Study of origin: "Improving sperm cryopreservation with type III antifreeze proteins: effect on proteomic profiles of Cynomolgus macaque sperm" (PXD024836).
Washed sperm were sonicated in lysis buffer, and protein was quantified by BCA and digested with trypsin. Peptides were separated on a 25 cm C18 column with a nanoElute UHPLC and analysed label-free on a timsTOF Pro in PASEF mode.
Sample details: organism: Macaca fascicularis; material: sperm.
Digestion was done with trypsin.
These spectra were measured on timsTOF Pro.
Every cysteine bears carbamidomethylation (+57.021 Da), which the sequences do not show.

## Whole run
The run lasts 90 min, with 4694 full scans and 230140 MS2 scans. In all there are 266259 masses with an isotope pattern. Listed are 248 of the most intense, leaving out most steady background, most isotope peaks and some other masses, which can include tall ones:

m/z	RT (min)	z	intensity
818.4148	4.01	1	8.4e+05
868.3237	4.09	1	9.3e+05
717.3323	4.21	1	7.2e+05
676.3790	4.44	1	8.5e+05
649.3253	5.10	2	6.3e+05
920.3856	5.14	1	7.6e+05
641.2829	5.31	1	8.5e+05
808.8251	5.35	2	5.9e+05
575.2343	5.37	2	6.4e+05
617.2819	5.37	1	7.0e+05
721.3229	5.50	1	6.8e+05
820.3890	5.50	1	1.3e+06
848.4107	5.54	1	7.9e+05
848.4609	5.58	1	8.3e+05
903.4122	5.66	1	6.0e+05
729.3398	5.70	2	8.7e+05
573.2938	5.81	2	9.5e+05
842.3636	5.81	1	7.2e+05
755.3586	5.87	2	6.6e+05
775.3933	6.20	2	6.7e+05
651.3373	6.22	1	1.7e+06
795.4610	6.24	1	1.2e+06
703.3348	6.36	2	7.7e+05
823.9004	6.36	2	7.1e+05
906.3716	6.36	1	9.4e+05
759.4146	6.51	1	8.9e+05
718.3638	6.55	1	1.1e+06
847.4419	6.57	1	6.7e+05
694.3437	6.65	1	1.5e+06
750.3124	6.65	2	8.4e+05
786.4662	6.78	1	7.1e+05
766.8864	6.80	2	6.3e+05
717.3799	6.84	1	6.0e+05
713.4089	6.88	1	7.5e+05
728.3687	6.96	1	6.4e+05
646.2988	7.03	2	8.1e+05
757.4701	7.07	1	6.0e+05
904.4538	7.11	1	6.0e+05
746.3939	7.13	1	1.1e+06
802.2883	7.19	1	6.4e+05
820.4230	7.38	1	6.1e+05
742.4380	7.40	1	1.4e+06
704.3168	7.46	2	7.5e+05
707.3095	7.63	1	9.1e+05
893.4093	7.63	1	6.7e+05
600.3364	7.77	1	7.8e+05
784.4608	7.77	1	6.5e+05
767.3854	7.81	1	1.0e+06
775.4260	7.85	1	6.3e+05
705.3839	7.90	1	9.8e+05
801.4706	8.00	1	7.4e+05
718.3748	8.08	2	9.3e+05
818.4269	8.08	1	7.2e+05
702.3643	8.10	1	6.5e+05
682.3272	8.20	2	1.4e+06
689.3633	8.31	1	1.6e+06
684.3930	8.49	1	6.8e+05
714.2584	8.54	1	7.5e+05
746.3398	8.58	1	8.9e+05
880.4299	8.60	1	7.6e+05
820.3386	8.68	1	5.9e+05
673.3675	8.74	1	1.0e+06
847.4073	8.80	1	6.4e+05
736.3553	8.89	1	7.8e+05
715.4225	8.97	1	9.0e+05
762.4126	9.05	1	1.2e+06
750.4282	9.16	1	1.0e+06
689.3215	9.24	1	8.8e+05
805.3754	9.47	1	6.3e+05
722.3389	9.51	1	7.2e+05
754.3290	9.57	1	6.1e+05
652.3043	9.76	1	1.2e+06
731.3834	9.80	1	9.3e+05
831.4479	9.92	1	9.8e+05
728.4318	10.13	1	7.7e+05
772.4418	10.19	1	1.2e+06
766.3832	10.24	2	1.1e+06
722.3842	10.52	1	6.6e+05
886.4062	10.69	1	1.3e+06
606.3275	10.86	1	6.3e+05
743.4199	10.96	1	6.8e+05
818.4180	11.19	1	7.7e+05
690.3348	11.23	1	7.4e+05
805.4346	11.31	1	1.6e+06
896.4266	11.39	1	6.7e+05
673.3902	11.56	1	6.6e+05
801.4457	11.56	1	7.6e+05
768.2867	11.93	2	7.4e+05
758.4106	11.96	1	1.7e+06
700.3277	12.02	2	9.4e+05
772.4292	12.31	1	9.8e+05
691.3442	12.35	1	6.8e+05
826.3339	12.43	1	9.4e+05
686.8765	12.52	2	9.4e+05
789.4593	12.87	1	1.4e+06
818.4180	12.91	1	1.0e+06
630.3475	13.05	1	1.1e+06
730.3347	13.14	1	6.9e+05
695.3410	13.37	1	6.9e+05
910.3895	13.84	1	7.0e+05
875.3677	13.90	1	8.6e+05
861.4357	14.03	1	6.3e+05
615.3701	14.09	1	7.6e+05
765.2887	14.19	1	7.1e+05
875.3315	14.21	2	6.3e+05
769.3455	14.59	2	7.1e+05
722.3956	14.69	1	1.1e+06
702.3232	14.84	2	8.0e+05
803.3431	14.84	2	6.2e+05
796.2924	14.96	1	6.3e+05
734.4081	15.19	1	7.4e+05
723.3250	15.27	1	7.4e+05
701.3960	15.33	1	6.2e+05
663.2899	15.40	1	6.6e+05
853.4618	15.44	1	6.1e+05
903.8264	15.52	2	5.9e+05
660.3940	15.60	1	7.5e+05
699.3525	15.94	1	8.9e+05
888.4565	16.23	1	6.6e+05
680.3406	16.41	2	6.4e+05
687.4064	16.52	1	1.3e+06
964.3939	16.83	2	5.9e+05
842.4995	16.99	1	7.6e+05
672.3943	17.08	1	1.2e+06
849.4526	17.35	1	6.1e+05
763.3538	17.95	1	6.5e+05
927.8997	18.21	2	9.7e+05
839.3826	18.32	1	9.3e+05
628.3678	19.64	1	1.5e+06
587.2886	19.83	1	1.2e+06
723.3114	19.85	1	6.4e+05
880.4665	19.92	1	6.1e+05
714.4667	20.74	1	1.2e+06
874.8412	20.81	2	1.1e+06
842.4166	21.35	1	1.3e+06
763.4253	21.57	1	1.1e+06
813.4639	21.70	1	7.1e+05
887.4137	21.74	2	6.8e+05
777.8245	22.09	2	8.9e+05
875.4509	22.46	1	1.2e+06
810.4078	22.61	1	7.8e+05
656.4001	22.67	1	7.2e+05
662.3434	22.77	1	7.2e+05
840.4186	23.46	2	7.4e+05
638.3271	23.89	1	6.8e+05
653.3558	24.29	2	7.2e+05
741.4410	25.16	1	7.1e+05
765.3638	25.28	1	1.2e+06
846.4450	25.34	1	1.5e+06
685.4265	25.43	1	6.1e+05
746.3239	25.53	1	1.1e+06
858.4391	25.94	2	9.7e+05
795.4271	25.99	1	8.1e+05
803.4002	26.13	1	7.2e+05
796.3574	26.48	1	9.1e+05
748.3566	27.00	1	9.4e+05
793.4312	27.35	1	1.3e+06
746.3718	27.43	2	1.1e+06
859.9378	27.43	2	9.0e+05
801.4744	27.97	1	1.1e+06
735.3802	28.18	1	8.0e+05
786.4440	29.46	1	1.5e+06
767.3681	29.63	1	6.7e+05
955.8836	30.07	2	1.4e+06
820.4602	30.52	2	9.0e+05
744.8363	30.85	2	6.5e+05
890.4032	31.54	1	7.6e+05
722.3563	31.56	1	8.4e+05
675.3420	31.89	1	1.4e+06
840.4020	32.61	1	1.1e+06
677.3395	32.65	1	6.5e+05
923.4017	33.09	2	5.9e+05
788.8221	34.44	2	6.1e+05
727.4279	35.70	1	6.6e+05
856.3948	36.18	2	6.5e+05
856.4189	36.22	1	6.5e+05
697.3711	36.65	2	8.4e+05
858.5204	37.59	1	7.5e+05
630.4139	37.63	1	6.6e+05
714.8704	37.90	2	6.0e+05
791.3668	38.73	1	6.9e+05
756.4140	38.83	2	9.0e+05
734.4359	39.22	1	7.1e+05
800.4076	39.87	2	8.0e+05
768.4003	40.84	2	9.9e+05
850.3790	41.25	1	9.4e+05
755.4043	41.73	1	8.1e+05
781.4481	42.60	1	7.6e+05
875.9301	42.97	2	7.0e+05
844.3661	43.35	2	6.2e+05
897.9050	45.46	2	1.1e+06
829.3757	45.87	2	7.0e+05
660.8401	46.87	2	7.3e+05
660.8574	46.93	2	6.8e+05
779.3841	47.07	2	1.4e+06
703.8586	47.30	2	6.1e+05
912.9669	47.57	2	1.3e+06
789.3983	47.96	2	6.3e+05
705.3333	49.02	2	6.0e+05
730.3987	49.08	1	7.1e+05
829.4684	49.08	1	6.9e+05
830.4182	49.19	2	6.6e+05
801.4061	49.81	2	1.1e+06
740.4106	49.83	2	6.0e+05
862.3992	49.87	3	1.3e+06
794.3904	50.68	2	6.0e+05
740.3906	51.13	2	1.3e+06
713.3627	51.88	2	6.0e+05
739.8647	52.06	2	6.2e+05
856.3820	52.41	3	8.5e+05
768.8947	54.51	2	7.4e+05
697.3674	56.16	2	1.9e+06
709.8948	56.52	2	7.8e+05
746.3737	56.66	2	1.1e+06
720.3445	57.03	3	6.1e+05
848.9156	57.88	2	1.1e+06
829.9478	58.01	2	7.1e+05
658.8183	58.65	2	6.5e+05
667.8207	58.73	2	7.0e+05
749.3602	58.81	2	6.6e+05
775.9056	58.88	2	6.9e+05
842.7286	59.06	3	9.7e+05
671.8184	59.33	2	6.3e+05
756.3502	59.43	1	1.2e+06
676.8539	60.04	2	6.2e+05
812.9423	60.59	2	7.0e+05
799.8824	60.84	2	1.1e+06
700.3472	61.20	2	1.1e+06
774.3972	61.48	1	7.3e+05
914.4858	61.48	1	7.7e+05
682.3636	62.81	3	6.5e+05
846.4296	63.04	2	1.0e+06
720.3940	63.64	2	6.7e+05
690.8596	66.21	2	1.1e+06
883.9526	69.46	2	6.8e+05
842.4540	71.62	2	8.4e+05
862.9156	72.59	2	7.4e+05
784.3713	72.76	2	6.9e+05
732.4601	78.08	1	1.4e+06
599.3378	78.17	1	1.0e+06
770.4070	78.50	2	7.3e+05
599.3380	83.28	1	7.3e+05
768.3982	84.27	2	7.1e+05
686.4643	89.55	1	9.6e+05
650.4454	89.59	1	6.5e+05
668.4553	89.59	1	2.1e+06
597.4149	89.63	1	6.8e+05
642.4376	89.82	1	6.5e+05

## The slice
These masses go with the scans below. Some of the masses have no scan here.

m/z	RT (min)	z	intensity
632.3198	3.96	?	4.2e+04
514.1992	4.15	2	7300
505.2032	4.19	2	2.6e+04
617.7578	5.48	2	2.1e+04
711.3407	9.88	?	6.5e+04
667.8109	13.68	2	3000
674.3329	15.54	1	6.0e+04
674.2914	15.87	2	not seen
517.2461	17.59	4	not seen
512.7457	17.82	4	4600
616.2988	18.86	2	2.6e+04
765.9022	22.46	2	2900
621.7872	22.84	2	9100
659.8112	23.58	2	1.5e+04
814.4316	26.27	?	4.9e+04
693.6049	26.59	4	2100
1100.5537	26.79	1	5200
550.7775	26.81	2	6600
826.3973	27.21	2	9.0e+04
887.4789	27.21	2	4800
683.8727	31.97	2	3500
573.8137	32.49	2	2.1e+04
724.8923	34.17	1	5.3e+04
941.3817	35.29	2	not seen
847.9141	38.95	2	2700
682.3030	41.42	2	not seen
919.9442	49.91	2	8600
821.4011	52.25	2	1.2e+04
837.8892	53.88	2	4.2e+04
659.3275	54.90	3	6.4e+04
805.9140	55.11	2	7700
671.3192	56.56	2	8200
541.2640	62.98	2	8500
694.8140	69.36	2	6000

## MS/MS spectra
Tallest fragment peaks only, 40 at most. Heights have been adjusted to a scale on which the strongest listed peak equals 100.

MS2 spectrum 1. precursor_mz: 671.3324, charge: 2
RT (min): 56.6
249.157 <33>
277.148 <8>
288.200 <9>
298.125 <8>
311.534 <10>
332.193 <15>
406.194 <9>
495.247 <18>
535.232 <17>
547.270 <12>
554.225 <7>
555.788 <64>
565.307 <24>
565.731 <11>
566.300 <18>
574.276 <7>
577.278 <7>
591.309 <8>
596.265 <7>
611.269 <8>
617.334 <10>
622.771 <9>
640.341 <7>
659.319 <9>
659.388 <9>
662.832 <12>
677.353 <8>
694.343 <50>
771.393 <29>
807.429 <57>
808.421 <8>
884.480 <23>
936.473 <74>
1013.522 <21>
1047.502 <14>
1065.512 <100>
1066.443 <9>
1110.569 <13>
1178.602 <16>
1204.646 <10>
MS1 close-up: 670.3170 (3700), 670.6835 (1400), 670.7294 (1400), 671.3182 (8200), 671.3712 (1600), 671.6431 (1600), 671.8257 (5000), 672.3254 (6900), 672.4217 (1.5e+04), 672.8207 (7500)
Annotated peaks: 288.200 (y2), 565.307 (y4), 694.343 (y5), 807.429 (y6), 936.473 (y7), 1065.512 (y8), 1178.602 (y9), 277.148 (b2), 406.194 (b3), 535.232 (b4), 1047.502 (y8-18), 249.157 (a2)
ID: YLEELENYLR (99%)

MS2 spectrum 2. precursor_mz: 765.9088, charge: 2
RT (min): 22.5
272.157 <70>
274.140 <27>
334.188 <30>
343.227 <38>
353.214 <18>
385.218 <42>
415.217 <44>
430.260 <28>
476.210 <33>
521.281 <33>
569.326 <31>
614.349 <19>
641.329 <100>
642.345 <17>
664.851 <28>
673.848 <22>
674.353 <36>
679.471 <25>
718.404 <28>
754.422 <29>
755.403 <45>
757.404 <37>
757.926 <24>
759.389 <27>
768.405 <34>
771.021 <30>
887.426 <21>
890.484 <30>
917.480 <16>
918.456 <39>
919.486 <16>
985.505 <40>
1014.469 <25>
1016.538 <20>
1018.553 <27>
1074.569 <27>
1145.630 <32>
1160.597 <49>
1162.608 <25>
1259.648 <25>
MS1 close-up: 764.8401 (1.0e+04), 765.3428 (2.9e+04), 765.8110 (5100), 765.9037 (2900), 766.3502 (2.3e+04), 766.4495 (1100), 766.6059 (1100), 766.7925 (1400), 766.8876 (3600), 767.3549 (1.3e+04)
Annotated peaks: 641.329 (y5), 754.422 (y6), 917.480 (y7), 1016.538 (y8), 1160.597 (y10), 1259.648 (y11), 673.848 (y12^2), 272.157 (b3), 614.349 (b7), 890.484 (b9), 664.851 (y12-18^2), 353.214 (b4-18), 759.389 (b8-18), 757.404 (prec-17^2), 674.353 (y12^2 13C)
ID: ALSVSGVYLTHQQK (99%)

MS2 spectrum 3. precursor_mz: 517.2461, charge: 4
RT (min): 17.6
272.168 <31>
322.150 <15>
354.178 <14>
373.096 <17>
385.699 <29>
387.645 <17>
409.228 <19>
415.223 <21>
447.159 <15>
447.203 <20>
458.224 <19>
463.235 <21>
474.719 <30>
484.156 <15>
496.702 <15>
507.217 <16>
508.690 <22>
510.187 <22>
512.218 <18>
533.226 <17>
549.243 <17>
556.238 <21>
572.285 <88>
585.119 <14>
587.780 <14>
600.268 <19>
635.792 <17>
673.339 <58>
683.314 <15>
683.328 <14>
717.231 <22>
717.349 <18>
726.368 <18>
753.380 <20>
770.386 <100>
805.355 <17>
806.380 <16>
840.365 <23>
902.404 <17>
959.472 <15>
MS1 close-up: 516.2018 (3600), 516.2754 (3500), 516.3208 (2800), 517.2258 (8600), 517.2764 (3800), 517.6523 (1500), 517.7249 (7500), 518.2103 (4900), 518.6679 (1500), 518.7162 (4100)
Annotated peaks: 272.168 (y2), 409.228 (y3), 572.285 (y4), 673.339 (y5), 770.386 (y6), 385.699 (y6^2), 753.380 (y6-17), 840.365 (int PQQHYW)
ID: AHTFPQQHYWPTYHPR (90%)

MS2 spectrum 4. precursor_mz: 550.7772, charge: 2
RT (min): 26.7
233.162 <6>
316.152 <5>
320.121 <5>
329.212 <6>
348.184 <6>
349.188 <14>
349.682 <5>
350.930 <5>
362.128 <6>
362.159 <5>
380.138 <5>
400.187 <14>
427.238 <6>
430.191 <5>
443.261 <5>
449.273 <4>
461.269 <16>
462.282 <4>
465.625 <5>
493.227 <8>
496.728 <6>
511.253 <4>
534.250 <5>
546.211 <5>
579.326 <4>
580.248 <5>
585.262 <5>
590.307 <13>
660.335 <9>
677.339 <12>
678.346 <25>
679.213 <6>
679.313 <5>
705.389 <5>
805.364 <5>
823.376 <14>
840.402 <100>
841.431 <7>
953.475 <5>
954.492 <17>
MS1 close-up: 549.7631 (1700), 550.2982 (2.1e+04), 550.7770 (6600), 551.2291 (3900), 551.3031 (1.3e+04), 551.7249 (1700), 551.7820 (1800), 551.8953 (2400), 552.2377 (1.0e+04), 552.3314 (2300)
Annotated peaks: 348.184 (y3), 461.269 (y4), 590.307 (y5), 677.339 (y6), 953.475 (y8), 511.253 (b4), 840.402 (b7), 443.261 (y4-18), 823.376 (y7-17), 233.162 (a2), 362.128 (int YSE-18), 380.138 (int YSE)
ID: FLYSELSNK (99%)

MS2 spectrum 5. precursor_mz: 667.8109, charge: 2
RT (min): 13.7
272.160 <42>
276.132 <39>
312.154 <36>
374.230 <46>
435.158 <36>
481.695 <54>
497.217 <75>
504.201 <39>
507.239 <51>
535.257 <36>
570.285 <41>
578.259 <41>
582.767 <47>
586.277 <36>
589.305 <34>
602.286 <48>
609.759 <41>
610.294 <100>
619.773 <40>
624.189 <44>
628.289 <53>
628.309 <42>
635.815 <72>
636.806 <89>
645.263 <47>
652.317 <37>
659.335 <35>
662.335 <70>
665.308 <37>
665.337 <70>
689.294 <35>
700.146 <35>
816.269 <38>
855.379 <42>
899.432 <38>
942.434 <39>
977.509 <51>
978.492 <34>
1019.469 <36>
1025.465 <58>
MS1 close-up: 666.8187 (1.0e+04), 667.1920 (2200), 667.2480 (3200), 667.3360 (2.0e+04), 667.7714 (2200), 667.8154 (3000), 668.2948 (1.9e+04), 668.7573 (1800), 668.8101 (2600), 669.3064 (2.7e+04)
Annotated peaks: 602.286 (y10^2), 497.217 (b4), 610.294 (b5), 855.379 (b7), 942.434 (b8), 635.815 (prec-64^2)
ID: MVEHLMNSVM(ox)K (65%); MVEHLM(ox)NSVMK (35%)

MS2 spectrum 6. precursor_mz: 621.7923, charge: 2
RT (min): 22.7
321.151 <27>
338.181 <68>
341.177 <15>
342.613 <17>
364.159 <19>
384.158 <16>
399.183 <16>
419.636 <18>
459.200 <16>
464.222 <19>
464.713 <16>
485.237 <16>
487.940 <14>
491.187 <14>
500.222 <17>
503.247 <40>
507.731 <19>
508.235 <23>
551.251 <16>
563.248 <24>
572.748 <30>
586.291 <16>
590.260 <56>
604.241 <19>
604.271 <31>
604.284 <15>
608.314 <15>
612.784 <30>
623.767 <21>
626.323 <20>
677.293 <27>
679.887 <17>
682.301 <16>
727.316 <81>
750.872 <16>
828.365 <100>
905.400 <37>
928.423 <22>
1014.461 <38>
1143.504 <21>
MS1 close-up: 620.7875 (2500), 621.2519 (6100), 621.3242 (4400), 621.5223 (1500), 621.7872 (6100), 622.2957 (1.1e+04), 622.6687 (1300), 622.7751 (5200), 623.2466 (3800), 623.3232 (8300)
Annotated peaks: 338.181 (y2), 590.260 (y4), 727.316 (y5), 364.159 (y5^2), 828.365 (y6), 464.222 (y7^2), 1014.461 (y8), 507.731 (y8^2), 1143.504 (y9), 905.400 (b8), 321.151 (y2-17), 563.248 (y9-18^2), 612.784 (prec-18^2), 508.235 (y8^2 13C)
ID: VESVTHHDYR (99%)

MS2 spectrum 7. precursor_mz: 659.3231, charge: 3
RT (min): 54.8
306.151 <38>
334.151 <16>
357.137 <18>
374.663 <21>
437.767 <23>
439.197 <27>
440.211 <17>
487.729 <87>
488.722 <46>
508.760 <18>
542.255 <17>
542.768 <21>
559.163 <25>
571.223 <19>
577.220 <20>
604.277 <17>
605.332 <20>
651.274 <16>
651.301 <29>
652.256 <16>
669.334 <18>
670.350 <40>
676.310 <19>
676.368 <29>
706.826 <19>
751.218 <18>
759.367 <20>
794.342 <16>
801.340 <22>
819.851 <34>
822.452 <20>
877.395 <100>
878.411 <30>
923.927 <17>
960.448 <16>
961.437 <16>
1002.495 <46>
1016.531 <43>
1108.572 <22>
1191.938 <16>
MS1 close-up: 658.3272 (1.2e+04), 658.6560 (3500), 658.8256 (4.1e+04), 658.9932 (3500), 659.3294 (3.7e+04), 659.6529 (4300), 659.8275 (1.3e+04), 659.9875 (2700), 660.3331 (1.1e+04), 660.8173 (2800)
Annotated peaks: 651.301 (y5), 877.395 (y7), 439.197 (y7^2), 487.729 (y8^2), 334.151 (b2), 1002.495 (b9), 801.340 (b7-17), 306.151 (a2), 357.137 (int PGDS)
ID: FWKPGDSLAPPEVDFDR (90%)

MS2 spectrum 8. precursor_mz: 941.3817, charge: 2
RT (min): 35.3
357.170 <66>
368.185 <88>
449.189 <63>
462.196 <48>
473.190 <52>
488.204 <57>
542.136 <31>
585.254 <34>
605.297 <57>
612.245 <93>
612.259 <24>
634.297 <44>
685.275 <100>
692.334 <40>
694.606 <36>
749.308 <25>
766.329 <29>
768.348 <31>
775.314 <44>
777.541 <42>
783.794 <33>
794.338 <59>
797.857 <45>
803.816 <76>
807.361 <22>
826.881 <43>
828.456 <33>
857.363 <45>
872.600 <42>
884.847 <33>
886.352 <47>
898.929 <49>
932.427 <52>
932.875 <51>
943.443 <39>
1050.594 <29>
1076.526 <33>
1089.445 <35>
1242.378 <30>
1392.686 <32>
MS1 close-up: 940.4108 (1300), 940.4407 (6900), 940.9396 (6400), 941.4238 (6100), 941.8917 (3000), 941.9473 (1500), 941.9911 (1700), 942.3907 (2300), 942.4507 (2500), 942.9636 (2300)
Annotated peaks: 449.189 (y3), 612.259 (y4), 775.314 (y5), 884.847 (y13^2), 634.297 (b5), 794.338 (b6), 886.352 (y6-18), 1089.445 (b9-18), 932.875 (prec-17^2)
ID: IYIDECPSEYYNCR (90%)

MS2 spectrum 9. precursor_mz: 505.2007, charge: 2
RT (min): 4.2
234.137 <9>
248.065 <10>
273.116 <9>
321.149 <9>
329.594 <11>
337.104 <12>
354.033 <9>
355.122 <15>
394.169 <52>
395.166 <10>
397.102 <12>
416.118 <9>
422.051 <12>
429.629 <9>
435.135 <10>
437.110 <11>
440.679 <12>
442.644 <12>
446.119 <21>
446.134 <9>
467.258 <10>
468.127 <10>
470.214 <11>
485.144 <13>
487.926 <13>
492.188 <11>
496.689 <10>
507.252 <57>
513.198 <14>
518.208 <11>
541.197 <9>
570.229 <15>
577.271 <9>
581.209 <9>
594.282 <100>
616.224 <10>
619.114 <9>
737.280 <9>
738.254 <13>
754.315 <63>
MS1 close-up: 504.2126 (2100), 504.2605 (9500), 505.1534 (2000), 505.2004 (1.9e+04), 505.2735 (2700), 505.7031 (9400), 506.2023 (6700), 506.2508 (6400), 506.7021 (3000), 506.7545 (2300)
Annotated peaks: 394.169 (y3), 507.252 (y4), 594.282 (y5), 754.315 (y6), 416.118 (b4), 737.280 (y6-17), 496.689 (prec-17^2), 248.065 (int CS)
ID: GES(-h2o)CSLCSK (50%); GE(-h2o)SCSLCSK (40%)

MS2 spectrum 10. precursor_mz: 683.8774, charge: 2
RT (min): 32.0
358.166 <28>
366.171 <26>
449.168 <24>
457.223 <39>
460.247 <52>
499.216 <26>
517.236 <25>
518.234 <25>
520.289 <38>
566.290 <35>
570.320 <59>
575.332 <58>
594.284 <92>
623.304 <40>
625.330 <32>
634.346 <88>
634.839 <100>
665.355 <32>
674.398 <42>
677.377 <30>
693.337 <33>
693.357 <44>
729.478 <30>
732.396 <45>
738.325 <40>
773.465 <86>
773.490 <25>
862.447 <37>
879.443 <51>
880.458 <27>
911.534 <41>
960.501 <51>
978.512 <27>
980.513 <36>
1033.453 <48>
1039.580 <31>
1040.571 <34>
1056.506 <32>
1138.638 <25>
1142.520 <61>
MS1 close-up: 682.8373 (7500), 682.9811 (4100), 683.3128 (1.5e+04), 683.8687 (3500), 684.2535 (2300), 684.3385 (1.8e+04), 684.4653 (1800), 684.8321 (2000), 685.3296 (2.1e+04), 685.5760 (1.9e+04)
Annotated peaks: 575.332 (y5), 674.398 (y6), 773.465 (y7), 1039.580 (y9), 520.289 (y9^2), 1138.638 (y10), 634.346 (y11^2), 457.223 (b4), 594.284 (b5), 693.357 (b6), 879.443 (b8), 978.512 (b9), 625.330 (y11-18^2), 960.501 (b9-18), 566.290 (a5), 665.355 (a6), 366.171 (int VEH)
ID: VEVEHVVSVLEK (99%)

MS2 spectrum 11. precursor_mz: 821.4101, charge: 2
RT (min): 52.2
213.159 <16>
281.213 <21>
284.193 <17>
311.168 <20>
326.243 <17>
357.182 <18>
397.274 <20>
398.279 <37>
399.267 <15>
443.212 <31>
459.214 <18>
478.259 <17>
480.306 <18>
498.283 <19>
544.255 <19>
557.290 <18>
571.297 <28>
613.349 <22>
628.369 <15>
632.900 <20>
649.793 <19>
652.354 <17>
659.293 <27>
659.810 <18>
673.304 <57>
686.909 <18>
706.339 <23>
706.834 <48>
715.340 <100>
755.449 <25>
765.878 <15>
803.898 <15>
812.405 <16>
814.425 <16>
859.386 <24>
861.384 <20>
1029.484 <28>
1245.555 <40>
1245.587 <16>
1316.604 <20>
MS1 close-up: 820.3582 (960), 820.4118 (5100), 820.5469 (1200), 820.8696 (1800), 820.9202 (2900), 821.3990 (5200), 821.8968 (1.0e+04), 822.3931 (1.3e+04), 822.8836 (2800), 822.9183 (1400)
Annotated peaks: 443.212 (y3), 544.255 (y4), 673.304 (y5), 859.386 (y6), 1029.484 (y8), 1245.555 (y10), 1316.604 (y11), 715.340 (y12^2), 213.159 (b2), 326.243 (b3), 397.274 (b4), 613.349 (b6), 649.793 (y11-18^2), 706.339 (y12-18^2), 706.834 (y12-17^2), 480.306 (b5-18), 652.354 (b7-18), 812.405 (prec-18^2), 284.193 (int VLA)
ID: LVLATDGLWETMHR (99%)

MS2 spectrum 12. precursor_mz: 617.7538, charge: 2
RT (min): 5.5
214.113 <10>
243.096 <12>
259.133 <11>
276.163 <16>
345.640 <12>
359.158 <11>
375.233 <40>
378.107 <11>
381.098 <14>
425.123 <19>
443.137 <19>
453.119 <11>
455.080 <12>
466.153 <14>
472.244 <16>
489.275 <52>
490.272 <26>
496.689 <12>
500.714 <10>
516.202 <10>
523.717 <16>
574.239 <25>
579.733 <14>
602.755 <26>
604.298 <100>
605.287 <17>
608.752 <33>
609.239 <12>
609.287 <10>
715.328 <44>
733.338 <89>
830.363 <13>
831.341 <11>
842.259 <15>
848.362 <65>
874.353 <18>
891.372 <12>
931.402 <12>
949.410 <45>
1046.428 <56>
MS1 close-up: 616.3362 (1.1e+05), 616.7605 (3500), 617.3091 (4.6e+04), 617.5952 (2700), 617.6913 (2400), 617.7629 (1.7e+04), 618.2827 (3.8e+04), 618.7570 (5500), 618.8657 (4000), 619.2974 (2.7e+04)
Annotated peaks: 276.163 (y2), 375.233 (y3), 489.275 (y4), 604.298 (y5), 733.338 (y6), 848.362 (y7), 949.410 (y8), 1046.428 (y9), 523.717 (y9^2), 574.239 (y10^2), 259.133 (y2-17), 472.244 (y4-17), 715.328 (y6-18), 830.363 (y7-18), 831.341 (y7-17), 931.402 (y8-18), 842.259 (b8-18), 608.752 (prec-18^2), 609.239 (prec-17^2), 443.137 (int D(-h2o)TDE)
ID: STD(-h2o)TDEDNVTR (75%); STDT(-h2o)DEDNVTR (15%)

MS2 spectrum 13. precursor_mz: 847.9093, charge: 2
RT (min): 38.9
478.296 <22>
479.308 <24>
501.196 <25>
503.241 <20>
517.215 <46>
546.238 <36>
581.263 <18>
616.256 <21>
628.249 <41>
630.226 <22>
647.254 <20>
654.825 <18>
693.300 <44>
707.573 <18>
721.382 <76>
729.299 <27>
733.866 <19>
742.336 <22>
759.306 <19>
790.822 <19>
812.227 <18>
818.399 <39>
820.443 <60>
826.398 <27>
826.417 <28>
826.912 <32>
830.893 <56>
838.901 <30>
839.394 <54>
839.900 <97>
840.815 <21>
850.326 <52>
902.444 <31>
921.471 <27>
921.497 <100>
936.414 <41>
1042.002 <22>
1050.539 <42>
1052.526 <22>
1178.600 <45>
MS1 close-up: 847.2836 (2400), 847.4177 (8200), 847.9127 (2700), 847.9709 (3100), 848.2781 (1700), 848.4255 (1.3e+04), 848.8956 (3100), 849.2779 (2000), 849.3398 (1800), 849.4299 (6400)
Annotated peaks: 478.296 (y4), 721.382 (y6), 820.443 (y7), 921.497 (y8), 1050.539 (y9), 1178.600 (y10), 517.215 (b4), 628.249 (b5-17), 838.901 (prec-18^2), 839.394 (prec-17^2), 839.900 (prec-17^2 13C)
ID: K(carb)DTEQETVNEFLAK (40%); other (60%)

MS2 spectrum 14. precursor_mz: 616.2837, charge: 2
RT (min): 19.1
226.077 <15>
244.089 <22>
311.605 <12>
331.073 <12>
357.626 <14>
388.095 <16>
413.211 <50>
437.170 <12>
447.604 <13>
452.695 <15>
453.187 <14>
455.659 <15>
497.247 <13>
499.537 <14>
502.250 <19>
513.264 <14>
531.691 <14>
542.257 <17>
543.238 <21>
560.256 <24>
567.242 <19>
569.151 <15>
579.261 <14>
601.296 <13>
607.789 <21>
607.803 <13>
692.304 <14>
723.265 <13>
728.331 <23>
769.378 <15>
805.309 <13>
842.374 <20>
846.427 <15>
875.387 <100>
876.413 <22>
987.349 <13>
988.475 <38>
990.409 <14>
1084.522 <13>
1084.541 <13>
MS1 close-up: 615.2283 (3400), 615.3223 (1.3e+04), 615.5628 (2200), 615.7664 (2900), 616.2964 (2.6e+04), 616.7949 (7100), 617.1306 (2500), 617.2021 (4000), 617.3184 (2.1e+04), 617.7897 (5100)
Annotated peaks: 413.211 (y3), 542.257 (y4), 728.331 (y5), 875.387 (y6), 988.475 (y7), 244.089 (b2), 543.238 (b8^2), 226.077 (b2-18), 607.789 (prec-17^2), 453.187 (int WEH)
ID: DQIFWEHEK (99%)

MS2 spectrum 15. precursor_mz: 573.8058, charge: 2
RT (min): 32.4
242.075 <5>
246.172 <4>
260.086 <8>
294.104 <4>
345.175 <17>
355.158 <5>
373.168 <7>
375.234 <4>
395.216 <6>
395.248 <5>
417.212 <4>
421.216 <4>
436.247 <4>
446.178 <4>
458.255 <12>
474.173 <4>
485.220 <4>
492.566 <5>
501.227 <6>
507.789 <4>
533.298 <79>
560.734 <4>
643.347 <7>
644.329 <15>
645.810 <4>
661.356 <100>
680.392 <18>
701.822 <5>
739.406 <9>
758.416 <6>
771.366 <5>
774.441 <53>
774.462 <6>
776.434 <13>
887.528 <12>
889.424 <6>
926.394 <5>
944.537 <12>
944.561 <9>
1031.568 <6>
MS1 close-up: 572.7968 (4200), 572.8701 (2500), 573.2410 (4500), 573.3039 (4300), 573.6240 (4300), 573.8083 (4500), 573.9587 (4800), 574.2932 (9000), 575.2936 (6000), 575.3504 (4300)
Annotated peaks: 375.234 (y3), 533.298 (y5), 661.356 (y6), 774.441 (y7), 887.528 (y8), 944.561 (y9), 1031.568 (y10), 260.086 (b3), 373.168 (b4), 643.347 (y6-18), 644.329 (y6-17), 507.789 (y10-17^2), 242.075 (b3-18), 355.158 (b4-18), 345.175 (a4)
ID: N(deam)SGLLQGTSIR (98%)

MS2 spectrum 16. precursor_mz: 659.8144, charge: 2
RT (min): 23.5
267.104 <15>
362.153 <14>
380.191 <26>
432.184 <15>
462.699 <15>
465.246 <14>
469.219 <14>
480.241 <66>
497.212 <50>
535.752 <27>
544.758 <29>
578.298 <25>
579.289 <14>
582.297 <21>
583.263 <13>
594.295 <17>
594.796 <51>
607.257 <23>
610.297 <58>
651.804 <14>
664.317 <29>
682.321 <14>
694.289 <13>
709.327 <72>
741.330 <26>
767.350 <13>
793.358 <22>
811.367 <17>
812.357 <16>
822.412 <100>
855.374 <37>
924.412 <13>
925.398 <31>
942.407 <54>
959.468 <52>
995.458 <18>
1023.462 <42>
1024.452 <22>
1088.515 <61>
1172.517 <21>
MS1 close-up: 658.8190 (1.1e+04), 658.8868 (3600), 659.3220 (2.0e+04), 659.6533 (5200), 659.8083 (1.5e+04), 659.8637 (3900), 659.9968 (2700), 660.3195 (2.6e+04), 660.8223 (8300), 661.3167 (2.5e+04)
Annotated peaks: 578.298 (y5), 709.327 (y6), 822.412 (y7), 959.468 (y8), 480.241 (y8^2), 1088.515 (y9), 544.758 (y9^2), 594.295 (y10^2), 497.212 (b4), 610.297 (b5), 741.330 (b6), 855.374 (b7), 942.407 (b8), 1172.517 (b10), 535.752 (y9-18^2), 924.412 (b8-18), 925.398 (b8-17), 462.699 (b8-18^2), 1023.462 (b9-18), 1024.452 (b9-17), 469.219 (a4), 582.297 (a5), 267.104 (int EH), 380.191 (int EHL), 432.184 (int MNSV)
ID: MVEHLMNSVMK (99%)

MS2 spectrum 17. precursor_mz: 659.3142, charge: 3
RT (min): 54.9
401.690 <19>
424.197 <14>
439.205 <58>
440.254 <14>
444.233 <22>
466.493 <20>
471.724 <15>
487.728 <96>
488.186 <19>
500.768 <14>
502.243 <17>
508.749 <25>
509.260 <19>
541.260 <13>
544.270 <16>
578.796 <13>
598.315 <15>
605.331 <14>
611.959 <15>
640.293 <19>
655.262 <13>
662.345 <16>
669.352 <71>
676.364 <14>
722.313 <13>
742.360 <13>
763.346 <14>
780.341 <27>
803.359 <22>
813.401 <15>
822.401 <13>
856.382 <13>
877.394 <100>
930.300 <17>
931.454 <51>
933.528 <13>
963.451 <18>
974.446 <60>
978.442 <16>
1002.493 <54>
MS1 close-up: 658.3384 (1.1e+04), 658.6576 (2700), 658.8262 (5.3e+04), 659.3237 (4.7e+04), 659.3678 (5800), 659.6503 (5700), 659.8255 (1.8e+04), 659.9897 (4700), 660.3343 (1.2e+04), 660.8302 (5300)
Same precursor as scan 7 and at about the same time. Recurring here: scan 7's b9, y7, y7^2 and y8^2.
Annotated peaks: 780.341 (y6), 877.394 (y7), 439.205 (y7^2), 974.446 (y8), 487.728 (y8^2), 931.454 (b8), 1002.493 (b9), 444.233 (b3-18)
ID: FWKPGDSLAPPEVDFDR (90%)

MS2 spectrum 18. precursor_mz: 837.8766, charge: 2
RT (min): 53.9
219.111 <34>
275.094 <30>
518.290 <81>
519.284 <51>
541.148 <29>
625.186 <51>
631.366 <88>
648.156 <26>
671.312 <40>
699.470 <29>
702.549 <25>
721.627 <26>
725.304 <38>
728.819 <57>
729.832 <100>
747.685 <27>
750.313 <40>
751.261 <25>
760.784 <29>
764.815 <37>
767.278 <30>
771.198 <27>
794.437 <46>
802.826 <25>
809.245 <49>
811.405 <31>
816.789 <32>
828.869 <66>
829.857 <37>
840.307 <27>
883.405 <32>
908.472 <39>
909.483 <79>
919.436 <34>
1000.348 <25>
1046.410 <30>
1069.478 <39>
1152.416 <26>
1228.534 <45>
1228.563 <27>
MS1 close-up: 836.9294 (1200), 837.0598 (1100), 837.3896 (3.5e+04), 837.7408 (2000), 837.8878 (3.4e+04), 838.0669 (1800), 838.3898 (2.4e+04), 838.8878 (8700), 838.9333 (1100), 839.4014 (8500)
Annotated peaks: 518.290 (y4), 631.366 (y5), 794.437 (y6), 908.472 (y7), 1228.534 (y9), 728.819 (y11^2), 219.111 (b2), 767.278 (b6), 828.869 (prec-18^2)
ID: AFLDCCNYITELR (99%)

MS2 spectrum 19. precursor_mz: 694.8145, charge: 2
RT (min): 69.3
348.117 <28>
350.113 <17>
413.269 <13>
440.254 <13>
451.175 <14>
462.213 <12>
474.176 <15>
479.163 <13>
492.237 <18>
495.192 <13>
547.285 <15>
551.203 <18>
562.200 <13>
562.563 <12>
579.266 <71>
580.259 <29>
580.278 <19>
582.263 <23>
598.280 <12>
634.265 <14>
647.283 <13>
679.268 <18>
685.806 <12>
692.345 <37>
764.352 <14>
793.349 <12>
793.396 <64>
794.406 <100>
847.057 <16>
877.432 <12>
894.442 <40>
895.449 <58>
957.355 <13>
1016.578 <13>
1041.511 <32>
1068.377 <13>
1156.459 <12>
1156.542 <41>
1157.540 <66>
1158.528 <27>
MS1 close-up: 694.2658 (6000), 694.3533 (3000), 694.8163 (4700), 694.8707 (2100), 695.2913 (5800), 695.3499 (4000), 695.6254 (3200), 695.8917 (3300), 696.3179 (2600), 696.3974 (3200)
Annotated peaks: 579.266 (y5), 692.345 (y6), 793.396 (y7), 894.442 (y8), 1041.511 (y9), 1156.542 (y10), 348.117 (b3), 495.192 (b4), 877.432 (y8-17), 679.268 (b6-18), 685.806 (prec-18^2)
ID: TMDFTTLAAMMR (99%)

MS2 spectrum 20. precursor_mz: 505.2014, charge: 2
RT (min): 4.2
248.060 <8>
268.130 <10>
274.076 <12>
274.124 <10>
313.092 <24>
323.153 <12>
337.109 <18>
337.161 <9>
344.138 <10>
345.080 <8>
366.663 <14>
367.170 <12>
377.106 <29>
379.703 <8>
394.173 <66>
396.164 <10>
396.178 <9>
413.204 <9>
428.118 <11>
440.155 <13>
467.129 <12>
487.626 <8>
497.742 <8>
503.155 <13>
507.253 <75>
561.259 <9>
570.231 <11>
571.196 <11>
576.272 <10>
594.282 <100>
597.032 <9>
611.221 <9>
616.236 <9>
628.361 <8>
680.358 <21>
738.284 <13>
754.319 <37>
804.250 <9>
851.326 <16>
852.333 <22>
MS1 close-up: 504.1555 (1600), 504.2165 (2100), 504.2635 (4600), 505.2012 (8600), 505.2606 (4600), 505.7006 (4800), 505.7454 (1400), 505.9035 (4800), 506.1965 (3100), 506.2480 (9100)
Annotated peaks: 394.173 (y3), 507.253 (y4), 594.282 (y5), 754.319 (y6), 503.155 (b5), 616.236 (b6), 576.272 (y5-18)
ID: GES(-h2o)CSLCSK (50%); GE(-h2o)SCSLCSK (40%)

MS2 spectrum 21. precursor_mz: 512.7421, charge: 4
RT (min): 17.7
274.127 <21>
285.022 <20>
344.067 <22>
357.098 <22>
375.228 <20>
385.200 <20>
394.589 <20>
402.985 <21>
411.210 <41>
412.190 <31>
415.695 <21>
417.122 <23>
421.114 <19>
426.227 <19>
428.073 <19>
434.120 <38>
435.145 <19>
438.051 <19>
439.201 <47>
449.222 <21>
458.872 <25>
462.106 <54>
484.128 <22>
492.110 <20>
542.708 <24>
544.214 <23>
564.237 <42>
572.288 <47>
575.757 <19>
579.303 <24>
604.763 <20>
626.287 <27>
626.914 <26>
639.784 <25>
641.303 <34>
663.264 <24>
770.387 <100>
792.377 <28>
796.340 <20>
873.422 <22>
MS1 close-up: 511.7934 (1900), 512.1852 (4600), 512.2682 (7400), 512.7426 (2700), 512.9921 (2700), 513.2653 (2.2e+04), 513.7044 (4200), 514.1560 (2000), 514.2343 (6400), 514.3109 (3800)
Annotated peaks: 572.288 (y4), 770.387 (y6), 439.201 (b4), 792.377 (b7), 639.784 (b10^2), 274.127 (b3-18), 411.210 (a4)
ID: AHT(-h2o)FPQQHYWPTYHPR (35%); other (65%)

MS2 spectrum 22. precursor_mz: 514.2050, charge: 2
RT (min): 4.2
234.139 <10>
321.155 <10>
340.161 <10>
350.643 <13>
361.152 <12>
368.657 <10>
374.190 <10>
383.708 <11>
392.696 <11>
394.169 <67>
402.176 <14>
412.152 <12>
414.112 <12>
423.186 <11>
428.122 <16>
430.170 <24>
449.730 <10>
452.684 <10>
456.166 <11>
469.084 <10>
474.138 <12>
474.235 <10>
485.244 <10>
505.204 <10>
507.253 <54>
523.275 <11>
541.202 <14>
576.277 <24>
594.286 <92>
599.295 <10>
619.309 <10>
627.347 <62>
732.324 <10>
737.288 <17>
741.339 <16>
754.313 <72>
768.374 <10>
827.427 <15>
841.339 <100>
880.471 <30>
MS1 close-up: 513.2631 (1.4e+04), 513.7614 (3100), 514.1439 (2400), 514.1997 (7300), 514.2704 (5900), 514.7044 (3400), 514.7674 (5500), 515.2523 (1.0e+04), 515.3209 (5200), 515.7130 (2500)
Annotated peaks: 234.139 (y2), 394.169 (y3), 507.253 (y4), 594.286 (y5), 754.313 (y6), 841.339 (y7), 576.277 (y5-18), 737.288 (y6-17), 368.657 (y6-18^2), 505.204 (prec-18^2), 361.152 (int CSL)
ID: GESCSLCSK (99%)

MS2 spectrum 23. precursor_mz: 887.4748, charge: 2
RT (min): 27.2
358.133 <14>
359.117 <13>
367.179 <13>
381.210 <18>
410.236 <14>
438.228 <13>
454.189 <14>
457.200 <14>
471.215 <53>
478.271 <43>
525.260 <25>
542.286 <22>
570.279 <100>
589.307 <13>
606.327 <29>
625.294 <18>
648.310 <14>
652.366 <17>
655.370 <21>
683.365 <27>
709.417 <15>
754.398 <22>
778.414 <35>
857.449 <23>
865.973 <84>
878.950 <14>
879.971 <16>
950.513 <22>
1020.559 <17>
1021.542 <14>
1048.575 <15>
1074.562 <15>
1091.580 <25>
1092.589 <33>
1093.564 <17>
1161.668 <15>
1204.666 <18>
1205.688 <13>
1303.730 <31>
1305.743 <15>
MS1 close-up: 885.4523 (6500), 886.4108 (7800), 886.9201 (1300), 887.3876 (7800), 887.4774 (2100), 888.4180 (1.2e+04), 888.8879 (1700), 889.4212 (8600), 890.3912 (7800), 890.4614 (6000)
Annotated peaks: nothing assigned
ID: none found

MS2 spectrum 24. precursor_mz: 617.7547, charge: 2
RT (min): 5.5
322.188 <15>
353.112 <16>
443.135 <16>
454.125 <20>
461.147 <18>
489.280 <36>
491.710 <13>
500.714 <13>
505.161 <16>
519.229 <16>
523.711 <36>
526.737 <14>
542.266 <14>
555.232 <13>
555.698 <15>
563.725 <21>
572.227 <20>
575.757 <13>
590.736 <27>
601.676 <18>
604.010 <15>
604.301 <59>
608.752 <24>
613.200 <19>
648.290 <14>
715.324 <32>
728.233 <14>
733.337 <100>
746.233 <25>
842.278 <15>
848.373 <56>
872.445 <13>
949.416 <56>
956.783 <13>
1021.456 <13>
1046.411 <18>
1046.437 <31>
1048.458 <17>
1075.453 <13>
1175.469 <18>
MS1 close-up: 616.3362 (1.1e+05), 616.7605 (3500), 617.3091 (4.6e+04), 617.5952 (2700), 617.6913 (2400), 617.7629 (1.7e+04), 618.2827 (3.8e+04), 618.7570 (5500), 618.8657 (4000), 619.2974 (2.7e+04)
Annotated peaks: 489.280 (y4), 604.301 (y5), 733.337 (y6), 848.373 (y7), 949.416 (y8), 1046.437 (y9), 523.711 (y9^2), 746.233 (b7), 715.324 (y6-18), 613.200 (b6-18), 728.233 (b7-18), 842.278 (b8-18), 608.752 (prec-18^2), 443.135 (int D(-h2o)TDE), 461.147 (int TDED)
ID: STD(-h2o)TDEDNVTR (70%); ST(-h2o)DTDEDNVTR (10%); S(-h2o)TDTDEDNVTR (5%)

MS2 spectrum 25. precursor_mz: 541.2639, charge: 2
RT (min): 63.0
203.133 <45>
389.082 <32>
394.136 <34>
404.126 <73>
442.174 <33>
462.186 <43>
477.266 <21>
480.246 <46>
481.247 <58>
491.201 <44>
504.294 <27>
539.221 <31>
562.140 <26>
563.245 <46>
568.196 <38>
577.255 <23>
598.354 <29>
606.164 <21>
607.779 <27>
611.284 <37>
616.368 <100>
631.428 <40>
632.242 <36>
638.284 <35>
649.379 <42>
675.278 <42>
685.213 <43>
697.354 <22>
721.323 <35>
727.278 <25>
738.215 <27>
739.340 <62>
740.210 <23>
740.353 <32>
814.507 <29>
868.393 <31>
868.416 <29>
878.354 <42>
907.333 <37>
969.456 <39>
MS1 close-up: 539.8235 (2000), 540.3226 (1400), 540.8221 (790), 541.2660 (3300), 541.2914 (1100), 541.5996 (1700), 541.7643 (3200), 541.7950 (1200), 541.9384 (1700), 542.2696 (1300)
Annotated peaks: 480.246 (y4), 611.284 (y5), 739.340 (y6), 721.323 (y6-18)
ID: LTQQMFDAK (70%); other (30%)

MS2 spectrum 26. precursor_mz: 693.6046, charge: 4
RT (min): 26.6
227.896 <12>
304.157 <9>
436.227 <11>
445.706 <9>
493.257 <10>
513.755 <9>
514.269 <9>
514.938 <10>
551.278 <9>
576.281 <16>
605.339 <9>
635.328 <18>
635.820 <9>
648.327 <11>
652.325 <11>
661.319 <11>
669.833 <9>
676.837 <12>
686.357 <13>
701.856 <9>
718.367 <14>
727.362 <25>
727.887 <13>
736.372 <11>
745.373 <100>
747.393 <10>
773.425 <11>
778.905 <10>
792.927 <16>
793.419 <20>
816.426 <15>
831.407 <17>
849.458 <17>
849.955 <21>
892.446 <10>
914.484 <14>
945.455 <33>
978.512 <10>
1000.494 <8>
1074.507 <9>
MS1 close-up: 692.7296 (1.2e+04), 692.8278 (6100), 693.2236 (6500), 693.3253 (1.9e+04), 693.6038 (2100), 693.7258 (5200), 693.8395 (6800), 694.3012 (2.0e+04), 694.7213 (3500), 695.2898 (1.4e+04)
Annotated peaks: 304.157 (y2), 648.327 (y5), 745.373 (y6), 816.426 (y7), 945.455 (y8), 1074.507 (y9), 773.425 (b7), 635.328 (b12^2), 736.372 (b14^2), 792.927 (b15^2), 849.458 (b16^2), 978.512 (b18^2), 727.362 (y6-18), 778.905 (y14-17^2), 676.837 (b13-18^2), 849.955 (b16^2 13C)
ID: PALEKPHPQAEATTLLEEAPSKEER (90%)

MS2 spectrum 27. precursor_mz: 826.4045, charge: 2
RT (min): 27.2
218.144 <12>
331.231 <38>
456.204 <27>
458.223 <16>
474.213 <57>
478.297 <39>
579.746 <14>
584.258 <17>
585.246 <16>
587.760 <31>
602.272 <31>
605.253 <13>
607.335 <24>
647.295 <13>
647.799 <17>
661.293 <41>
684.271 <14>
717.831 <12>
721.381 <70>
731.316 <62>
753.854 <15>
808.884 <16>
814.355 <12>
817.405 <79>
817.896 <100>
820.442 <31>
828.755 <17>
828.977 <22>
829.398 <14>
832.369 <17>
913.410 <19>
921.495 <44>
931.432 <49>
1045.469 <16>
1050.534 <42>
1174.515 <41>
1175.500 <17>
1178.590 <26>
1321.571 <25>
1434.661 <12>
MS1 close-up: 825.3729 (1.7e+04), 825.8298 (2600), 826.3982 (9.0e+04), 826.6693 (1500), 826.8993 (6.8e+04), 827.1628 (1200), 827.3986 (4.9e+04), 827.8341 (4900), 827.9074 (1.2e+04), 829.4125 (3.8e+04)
Annotated peaks: 218.144 (y2), 331.231 (y3), 478.297 (y4), 607.335 (y5), 721.381 (y6), 820.442 (y7), 921.495 (y8), 1050.534 (y9), 1178.590 (y10), 474.213 (b4), 602.272 (b5), 731.316 (b6), 832.369 (b7), 931.432 (b8), 1045.469 (b9), 1174.515 (b10), 587.760 (b10^2), 1321.571 (b11), 661.293 (b11^2), 1434.661 (b12), 717.831 (b12^2), 753.854 (y13-17^2), 456.204 (b4-18), 584.258 (b5-18), 585.246 (b5-17), 814.355 (b7-18), 913.410 (b8-18), 817.405 (prec-18^2), 817.896 (prec-17^2), 458.223 (int QETV)
ID: KDTEQETVNEFLAK (99%)

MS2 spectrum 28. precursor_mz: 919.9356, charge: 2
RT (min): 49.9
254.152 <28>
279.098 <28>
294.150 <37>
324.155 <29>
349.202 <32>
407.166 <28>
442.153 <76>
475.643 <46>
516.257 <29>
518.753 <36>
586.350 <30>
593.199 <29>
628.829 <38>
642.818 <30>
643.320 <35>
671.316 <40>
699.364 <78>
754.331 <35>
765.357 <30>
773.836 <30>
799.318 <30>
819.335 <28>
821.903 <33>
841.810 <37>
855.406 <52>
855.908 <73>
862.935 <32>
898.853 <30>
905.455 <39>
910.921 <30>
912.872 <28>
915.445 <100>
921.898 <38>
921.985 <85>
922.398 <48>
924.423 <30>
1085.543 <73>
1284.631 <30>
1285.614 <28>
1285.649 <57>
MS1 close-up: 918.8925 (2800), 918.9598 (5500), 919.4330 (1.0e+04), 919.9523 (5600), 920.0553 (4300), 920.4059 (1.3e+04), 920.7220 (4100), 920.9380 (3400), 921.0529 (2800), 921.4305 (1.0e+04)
Annotated peaks: 915.445 (y8), 1085.543 (y10), 1284.631 (y12), 642.818 (y12^2), 699.364 (y13^2), 279.098 (b2), 442.153 (b3), 754.331 (b6), 924.423 (b8), 910.921 (prec-18^2), 643.320 (y12^2 13C)
ID: DYYIAQGLSEDQLAPR (65%); other (35%)

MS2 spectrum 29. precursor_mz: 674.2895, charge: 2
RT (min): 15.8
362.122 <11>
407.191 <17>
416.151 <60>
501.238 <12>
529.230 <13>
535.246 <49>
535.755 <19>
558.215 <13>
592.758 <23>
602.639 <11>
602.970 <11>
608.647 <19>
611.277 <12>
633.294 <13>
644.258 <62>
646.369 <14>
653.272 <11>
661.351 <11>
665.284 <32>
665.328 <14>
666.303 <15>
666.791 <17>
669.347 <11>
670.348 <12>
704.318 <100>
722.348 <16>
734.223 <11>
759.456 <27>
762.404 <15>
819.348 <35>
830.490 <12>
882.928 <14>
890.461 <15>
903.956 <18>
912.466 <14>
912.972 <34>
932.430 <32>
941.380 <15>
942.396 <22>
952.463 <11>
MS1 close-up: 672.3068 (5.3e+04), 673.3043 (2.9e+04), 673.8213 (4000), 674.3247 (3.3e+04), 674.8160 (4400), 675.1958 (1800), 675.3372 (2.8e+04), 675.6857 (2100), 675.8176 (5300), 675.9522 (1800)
Annotated peaks: 407.191 (y3), 704.318 (y6), 819.348 (y7), 932.430 (y8), 535.246 (y9^2), 592.758 (y10^2), 416.151 (b3), 529.230 (b4), 644.258 (b5), 941.380 (b8), 501.238 (a4), 665.284 (prec-18^2), 558.215 (int PAEME)
ID: YDHLDPAEMEK (99%)

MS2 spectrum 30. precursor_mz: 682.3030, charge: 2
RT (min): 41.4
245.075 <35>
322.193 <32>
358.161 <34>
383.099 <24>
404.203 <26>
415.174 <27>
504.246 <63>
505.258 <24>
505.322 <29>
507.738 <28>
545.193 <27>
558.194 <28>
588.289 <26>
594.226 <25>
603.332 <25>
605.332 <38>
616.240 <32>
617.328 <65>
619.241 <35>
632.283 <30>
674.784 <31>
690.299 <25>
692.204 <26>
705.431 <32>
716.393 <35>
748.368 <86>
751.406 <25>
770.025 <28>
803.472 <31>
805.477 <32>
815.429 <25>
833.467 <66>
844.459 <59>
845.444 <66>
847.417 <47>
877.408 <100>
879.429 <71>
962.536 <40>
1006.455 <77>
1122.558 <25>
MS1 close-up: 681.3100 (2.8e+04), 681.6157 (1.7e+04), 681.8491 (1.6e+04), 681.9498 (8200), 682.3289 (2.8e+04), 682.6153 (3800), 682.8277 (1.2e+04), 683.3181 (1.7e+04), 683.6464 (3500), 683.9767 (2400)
Annotated peaks: 504.246 (y4), 617.328 (y5), 748.368 (y6), 877.408 (y7), 1006.455 (y8), 245.075 (b2), 358.161 (b3), 616.240 (b5)
ID: DELEEMLTNNR (99%)

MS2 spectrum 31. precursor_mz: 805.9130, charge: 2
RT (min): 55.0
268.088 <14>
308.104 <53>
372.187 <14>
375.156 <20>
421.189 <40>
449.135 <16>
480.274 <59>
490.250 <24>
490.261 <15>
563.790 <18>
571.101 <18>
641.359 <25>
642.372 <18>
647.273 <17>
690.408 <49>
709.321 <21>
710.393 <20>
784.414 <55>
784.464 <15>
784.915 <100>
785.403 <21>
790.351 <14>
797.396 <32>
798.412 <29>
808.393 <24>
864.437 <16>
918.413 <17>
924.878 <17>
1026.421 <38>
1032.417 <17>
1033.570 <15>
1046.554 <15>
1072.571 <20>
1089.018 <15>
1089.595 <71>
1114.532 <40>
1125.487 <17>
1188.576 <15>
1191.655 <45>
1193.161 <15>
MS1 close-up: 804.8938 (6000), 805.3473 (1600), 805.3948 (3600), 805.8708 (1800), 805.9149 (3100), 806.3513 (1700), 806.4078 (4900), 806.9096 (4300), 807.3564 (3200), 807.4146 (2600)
Annotated peaks: 480.274 (y4), 690.408 (y6), 1089.595 (y10), 308.104 (b2), 421.189 (b3), 1188.576 (b11), 1072.571 (y10-17), 790.351 (b7-17), 1114.532 (b10-17), 797.396 (prec-17^2)
ID: FCLTGGK(carb)NPIGYLK (35%); other (65%)

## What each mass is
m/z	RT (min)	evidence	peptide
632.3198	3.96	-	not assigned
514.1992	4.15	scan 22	GESCSLCSK
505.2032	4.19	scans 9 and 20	GES(-h2o)CSLCSK (site uncertain)
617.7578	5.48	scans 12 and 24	STD(-h2o)TDEDNVTR (site uncertain)
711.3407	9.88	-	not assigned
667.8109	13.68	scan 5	MVEHLMNSVM(ox)K (site uncertain)
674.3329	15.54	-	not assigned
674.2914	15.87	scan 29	YDHLDPAEMEK
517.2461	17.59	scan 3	AHTFPQQHYWPTYHPR
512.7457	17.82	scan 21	AHT(-h2o)FPQQHYWPTYHPR (only a guess)
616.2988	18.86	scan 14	DQIFWEHEK
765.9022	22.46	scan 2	ALSVSGVYLTHQQK
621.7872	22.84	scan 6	VESVTHHDYR
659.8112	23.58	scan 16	MVEHLMNSVMK
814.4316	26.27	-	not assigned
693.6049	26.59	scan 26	PALEKPHPQAEATTLLEEAPSKEER
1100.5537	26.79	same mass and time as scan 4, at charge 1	FLYSELSNK
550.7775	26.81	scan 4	FLYSELSNK
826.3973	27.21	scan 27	KDTEQETVNEFLAK
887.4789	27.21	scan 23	not assigned
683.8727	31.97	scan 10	VEVEHVVSVLEK
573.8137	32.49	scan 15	N(deam)SGLLQGTSIR
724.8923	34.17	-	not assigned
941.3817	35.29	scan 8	IYIDECPSEYYNCR
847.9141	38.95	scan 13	K(carb)DTEQETVNEFLAK (only a guess)
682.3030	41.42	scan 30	DELEEMLTNNR
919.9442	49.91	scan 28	DYYIAQGLSEDQLAPR (uncertain)
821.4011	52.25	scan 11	LVLATDGLWETMHR
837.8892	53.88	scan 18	AFLDCCNYITELR
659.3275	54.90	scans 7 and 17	FWKPGDSLAPPEVDFDR
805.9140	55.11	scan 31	FCLTGGK(carb)NPIGYLK (only a guess)
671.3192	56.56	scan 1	YLEELENYLR
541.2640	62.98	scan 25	LTQQMFDAK (uncertain)
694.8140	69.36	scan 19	TMDFTTLAAMMR